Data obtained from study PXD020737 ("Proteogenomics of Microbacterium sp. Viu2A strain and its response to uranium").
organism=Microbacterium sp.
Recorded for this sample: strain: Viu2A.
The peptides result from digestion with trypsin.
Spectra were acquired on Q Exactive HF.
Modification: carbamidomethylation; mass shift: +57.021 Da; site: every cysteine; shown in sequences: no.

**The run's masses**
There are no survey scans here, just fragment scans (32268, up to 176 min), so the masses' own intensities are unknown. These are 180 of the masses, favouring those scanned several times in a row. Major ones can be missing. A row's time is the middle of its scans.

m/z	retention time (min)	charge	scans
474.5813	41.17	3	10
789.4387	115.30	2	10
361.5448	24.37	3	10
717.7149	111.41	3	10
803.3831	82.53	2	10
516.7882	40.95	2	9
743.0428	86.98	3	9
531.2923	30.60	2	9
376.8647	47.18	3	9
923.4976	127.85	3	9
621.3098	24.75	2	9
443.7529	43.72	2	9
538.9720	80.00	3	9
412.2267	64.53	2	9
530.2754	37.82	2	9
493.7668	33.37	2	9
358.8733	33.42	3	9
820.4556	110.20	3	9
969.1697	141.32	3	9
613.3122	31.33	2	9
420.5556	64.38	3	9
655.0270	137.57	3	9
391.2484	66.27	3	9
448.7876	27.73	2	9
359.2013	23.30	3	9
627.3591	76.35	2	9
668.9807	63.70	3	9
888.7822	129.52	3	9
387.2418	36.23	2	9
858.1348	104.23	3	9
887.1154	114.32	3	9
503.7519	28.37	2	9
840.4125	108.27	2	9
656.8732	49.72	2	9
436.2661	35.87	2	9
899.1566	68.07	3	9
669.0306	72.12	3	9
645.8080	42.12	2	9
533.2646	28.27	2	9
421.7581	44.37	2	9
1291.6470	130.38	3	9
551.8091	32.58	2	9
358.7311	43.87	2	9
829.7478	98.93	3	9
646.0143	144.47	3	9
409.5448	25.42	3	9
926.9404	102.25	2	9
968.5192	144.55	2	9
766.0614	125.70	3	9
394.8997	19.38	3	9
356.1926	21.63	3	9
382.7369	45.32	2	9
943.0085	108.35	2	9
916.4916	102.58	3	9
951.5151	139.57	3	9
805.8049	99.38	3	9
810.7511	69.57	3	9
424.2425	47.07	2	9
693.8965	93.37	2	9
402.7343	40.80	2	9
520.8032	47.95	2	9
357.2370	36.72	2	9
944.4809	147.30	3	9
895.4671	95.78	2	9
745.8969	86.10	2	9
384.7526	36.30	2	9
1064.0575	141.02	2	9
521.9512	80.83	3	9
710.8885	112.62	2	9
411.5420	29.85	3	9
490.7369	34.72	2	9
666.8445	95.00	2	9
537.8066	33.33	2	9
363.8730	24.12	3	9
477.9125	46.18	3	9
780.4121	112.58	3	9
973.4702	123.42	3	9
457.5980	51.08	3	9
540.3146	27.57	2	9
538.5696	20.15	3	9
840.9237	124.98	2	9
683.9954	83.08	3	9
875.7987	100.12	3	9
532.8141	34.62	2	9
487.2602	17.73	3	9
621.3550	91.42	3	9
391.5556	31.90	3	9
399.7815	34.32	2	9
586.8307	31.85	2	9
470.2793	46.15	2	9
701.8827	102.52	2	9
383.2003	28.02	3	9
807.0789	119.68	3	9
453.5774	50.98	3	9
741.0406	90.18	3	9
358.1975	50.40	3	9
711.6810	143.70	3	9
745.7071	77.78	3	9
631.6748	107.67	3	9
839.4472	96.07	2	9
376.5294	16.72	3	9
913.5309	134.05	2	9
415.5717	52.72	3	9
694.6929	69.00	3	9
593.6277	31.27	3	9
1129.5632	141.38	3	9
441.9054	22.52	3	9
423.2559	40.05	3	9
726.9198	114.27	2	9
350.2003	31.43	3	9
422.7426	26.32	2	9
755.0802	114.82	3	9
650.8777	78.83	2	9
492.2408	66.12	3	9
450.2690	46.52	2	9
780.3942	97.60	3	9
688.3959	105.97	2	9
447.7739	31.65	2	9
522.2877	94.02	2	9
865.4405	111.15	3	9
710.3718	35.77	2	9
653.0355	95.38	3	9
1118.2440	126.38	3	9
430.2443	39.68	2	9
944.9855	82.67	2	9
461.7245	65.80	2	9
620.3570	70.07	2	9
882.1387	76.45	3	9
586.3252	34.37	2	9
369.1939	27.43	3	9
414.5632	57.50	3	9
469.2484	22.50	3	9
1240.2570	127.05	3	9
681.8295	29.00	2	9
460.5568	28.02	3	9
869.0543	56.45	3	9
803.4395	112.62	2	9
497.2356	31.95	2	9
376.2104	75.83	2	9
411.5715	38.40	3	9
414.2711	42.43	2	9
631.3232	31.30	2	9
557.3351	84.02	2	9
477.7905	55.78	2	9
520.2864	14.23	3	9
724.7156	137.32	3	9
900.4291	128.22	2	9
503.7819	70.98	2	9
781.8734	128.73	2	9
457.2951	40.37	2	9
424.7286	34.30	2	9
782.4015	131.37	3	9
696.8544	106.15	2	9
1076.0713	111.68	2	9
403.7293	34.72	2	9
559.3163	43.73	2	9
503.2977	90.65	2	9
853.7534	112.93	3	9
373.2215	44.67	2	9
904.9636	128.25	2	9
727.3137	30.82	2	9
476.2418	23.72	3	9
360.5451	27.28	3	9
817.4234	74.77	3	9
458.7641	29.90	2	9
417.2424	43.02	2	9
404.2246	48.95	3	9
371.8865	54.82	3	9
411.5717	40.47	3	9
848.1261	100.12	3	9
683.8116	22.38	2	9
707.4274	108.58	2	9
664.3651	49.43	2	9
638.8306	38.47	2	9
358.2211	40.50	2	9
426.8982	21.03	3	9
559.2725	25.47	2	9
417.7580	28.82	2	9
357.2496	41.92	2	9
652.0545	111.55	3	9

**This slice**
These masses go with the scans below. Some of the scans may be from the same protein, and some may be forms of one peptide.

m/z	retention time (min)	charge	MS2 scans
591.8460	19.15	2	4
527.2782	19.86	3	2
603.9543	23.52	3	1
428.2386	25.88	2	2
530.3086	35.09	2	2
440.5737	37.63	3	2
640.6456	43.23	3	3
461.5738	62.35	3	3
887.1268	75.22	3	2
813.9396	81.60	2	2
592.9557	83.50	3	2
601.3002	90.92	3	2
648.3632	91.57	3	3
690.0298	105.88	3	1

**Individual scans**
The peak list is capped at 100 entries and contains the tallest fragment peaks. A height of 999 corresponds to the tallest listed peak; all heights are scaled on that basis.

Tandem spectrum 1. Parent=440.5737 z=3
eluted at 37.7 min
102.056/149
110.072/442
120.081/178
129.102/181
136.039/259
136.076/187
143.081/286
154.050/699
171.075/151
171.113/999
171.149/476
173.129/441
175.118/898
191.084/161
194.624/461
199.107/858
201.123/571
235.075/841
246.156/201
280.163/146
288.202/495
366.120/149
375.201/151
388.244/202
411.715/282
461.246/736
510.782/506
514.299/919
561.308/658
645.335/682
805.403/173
Putative peptide: TPTVVVGYDGRR
Posterior probability: 99%
Ions assigned:
m/z 136.076: Imm-Y
m/z 171.113: a2
m/z 173.129: int TV-CO
m/z 175.118: y1
m/z 194.624: y3^2+
m/z 199.107: b2
m/z 201.123: int TV
m/z 388.244: y3
m/z 411.715: y7^2+
m/z 461.246: y8^2+
m/z 510.782: y9^2+
m/z 561.308: y10^2+
m/z 805.403: y7-NH3

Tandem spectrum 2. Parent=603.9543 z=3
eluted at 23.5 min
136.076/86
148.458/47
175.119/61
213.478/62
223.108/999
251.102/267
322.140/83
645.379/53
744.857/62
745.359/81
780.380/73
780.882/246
Putative peptide: SYAAENSQGAADQVSRR
Posterior probability: 90%
Ions assigned:
m/z 136.076: Imm-Y
m/z 175.119: y1
m/z 223.108: a2
m/z 251.102: b2
m/z 322.140: b3
m/z 645.379: y5
m/z 744.857: y14^2+
m/z 745.359: y14^2+ isotope
m/z 780.380: y15^2+

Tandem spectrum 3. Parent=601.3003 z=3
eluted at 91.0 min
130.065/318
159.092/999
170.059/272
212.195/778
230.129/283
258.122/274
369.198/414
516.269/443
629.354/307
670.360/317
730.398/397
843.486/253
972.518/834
Putative peptide: WAQESDIELTLFHGR
Posterior probability: 99%
Ions assigned:
m/z 159.092: Imm-W
m/z 230.129: a2
m/z 258.122: b2
m/z 369.198: y3
m/z 516.269: y4
m/z 629.354: y5
m/z 730.398: y6
m/z 843.486: y7
m/z 972.518: y8

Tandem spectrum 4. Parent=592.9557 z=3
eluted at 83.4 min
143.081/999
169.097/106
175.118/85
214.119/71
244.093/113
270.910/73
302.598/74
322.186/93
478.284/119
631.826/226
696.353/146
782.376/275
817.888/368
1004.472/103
Putative peptide: AAAGDEGAIADLEDRFR
Posterior probability: 90%
Ions assigned:
m/z 143.081: b2
m/z 175.118: y1
m/z 214.119: b3
m/z 244.093: int AGD
m/z 322.186: y2
m/z 478.284: y3
m/z 631.826: y11^2+
m/z 696.353: y12^2+
m/z 782.376: y14^2+
m/z 817.888: y15^2+
m/z 1004.472: y8-NH3

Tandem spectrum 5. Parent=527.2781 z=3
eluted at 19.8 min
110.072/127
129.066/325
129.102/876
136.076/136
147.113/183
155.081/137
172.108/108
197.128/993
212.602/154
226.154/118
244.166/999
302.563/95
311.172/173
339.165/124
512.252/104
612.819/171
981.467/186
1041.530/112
Putative peptide: QAGVAISEADRTHPK
Posterior probability: 60%
Ions assigned:
m/z 110.072: Imm-H
m/z 129.102: y1-H2O
m/z 147.113: y1
m/z 172.108: a2
m/z 226.154: y2-H2O
m/z 244.166: y2
m/z 311.172: y5-NH3^2+
m/z 339.165: b4-NH3
m/z 512.252: y9-NH3^2+
m/z 612.819: y11^2+

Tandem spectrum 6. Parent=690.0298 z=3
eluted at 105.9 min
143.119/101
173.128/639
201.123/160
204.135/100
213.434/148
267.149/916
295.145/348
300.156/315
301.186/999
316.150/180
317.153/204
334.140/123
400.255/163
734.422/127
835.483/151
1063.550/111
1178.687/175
Putative peptide: FFADLIVAQSDDAFKVPGK
Posterior probability: 90%
Ions assigned:
m/z 204.135: y2
m/z 267.149: a2
m/z 295.145: b2
m/z 300.156: int ADL
m/z 301.186: y3
m/z 334.140: int FAD
m/z 400.255: y4
m/z 1063.550: y10

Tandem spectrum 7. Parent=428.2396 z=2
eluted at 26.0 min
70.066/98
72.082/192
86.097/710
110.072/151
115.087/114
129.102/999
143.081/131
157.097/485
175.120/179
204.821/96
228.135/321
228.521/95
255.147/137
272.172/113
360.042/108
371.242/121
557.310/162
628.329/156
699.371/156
Putative peptide: GVAAADVPR
Posterior probability: 99%
Ions assigned:
m/z 70.066: Imm-P
m/z 72.082: Imm-V
m/z 115.087: int AA-CO
m/z 129.102: a2
m/z 143.081: int AA
m/z 157.097: b2
m/z 175.120: y1
m/z 228.135: b3
m/z 255.147: y2-NH3
m/z 272.172: y2
m/z 371.242: y3
m/z 557.310: y5

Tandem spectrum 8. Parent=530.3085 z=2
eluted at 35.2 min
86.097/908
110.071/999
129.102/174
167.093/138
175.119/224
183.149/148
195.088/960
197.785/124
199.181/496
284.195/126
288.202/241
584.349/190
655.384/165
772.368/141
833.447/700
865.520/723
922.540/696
Putative peptide: HGPIAIAAPGR
Posterior probability: 99%
Ions assigned:
m/z 86.097: Imm-L/I
m/z 110.071: Imm-H
m/z 167.093: a2
m/z 175.119: y1
m/z 195.088: b2
m/z 584.349: y6
m/z 655.384: y7
m/z 865.520: y9
m/z 922.540: y10

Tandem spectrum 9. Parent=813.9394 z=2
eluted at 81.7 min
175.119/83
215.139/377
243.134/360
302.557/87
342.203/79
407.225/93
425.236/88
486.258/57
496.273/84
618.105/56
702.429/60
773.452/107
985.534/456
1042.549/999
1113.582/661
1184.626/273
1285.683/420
Putative peptide: EIVTAAGPDAETLLAR
Posterior probability: 99%
Ions assigned:
m/z 175.119: y1
m/z 215.139: a2
m/z 243.134: b2
m/z 342.203: b3
m/z 425.236: b4-H2O
m/z 496.273: b5-H2O
m/z 773.452: y7
m/z 985.534: y9
m/z 1042.549: y10
m/z 1113.582: y11
m/z 1184.626: y12
m/z 1285.683: y13

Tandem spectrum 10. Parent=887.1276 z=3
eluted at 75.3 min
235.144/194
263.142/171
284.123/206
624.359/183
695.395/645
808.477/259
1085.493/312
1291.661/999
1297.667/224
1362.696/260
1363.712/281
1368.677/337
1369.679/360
Putative peptide: VYLGGADHGSQIVAPADAEIAAHIQR
Posterior probability: 90%
Ions assigned:
m/z 235.144: a2
m/z 263.142: b2
m/z 284.123: int PAD
m/z 624.359: y5
m/z 695.395: y6
m/z 808.477: y7
m/z 1085.493: b11
m/z 1291.661: y12
m/z 1297.667: b13
m/z 1362.696: y13
m/z 1368.677: b14
m/z 1369.679: b14 isotope

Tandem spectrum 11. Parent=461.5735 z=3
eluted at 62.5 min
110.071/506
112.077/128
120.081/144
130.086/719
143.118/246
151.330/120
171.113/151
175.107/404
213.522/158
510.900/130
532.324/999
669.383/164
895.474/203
Putative peptide: TTGLDPEHPLFR
Posterior probability: 90%
Ions assigned:
m/z 110.071: Imm-H
m/z 120.081: Imm-F
m/z 143.118: int GL-CO
m/z 171.113: int GL
m/z 175.107: a2
m/z 532.324: y4
m/z 669.383: y5
m/z 895.474: y7

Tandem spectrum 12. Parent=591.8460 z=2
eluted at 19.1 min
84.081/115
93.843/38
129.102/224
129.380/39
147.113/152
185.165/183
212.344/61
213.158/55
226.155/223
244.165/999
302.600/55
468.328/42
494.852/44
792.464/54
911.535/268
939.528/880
Putative peptide: VIVRPSGTEPK
Posterior probability: 90%
Ions assigned:
m/z 84.081: Imm-K-NH3
m/z 129.102: y1-H2O
m/z 147.113: y1
m/z 185.165: a2
m/z 213.158: b2
m/z 226.155: y2-H2O
m/z 244.165: y2
m/z 468.328: b4
m/z 792.464: b8-H2O
m/z 911.535: a9
m/z 939.528: b9

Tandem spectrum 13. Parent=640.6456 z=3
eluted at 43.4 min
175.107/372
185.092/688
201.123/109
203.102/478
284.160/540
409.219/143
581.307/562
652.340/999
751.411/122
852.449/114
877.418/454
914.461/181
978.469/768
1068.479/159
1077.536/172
Putative peptide: AGQPGREDAADTVATAYAR
Posterior probability: 90%
Ions assigned:
m/z 409.219: y3
m/z 581.307: y5
m/z 652.340: y6
m/z 751.411: y7
m/z 852.449: y8
m/z 1068.479: b11

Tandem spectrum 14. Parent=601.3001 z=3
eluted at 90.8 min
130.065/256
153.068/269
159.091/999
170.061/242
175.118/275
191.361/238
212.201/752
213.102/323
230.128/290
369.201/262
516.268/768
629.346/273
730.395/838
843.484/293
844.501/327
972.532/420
The same precursor as scan 3 and at about the same time. The peaks in common include scan 3's y3, y4, y5, y6, y7 and y8.
Putative peptide: WAQESDIELTLFHGR
Posterior probability: 99%
Ions assigned:
m/z 159.091: Imm-W
m/z 175.118: y1
m/z 230.128: a2
m/z 369.201: y3
m/z 516.268: y4
m/z 629.346: y5
m/z 730.395: y6
m/z 843.484: y7
m/z 972.532: y8

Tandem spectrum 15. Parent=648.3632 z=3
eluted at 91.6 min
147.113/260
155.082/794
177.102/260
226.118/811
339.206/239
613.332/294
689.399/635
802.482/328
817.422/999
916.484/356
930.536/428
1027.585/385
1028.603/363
Putative peptide: GFVGDKAAAVPGALWTGVVK
Posterior probability: 90%
Ions assigned:
m/z 147.113: y1
m/z 155.082: int PG
m/z 177.102: a2
m/z 226.118: int PGA
m/z 689.399: y6
m/z 802.482: y7
m/z 817.422: b9
m/z 916.484: b10
m/z 930.536: y9
m/z 1027.585: y10

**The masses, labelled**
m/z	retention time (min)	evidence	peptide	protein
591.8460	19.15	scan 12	VIVRPSGTEPK	Phospho-sugar mutase (A0ACD4B9X1)
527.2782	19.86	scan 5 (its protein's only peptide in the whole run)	QAGVAISEADRTHPK (uncertain)	Uncharacterized protein (A0AAJ5V9I9), if the peptide is right (rests on one peptide)
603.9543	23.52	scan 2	SYAAENSQGAADQVSRR	Alpha/beta hydrolase (A0AAD3X264)
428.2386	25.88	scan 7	GVAAADVPR	Aldo/keto reductase (A0AAJ5VE29)
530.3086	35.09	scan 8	HGPIAIAAPGR	SIS domain-containing protein (A0A4Y4B3V6)
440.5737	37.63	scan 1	TPTVVVGYDGRR	Phospho-sugar mutase (A0ACD4B9X1)
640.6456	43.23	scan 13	AGQPGREDAADTVATAYAR	ppc
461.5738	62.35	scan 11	TTGLDPEHPLFR	mtlD
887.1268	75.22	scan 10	VYLGGADHGSQIVAPADAEIAAHIQR	Phospho-sugar mutase (A0ACD4B9X1)
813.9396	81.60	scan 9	EIVTAAGPDAETLLAR	mtlD
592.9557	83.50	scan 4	AAAGDEGAIADLEDRFR	Phospho-sugar mutase (A0ACD4B9X1)
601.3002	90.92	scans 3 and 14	WAQESDIELTLFHGR	ppc
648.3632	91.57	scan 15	GFVGDKAAAVPGALWTGVVK	Protoporphyrinogen oxidase (A0AAD3ZYL8)
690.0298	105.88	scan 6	FFADLIVAQSDDAFKVPGK	hpaE

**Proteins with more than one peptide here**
- Scans 1, 4, 10 and 12: 4 peptides of Phospho-sugar mutase (NMQ05_06335, A0ACD4B9X1, Microbacterium maritypicum). These scans cover residues 32-48, 93-104, 165-190 and 512-522 of its 556 residues.
- Scans 3, 13 and 14: 2 peptides of Phosphoenolpyruvate carboxylase (ppc, A0A4Y4BB56, Microbacterium maritypicum). These scans cover residues 123-141 and 581-595 of its 897 residues.
- Scans 9 and 11: 2 peptides of Mannitol-1-phosphate 5-dehydrogenase (mtlD, A0A4Y4B8U3, Microbacterium maritypicum). These scans cover residues 133-148 and 358-369 of its 385 residues.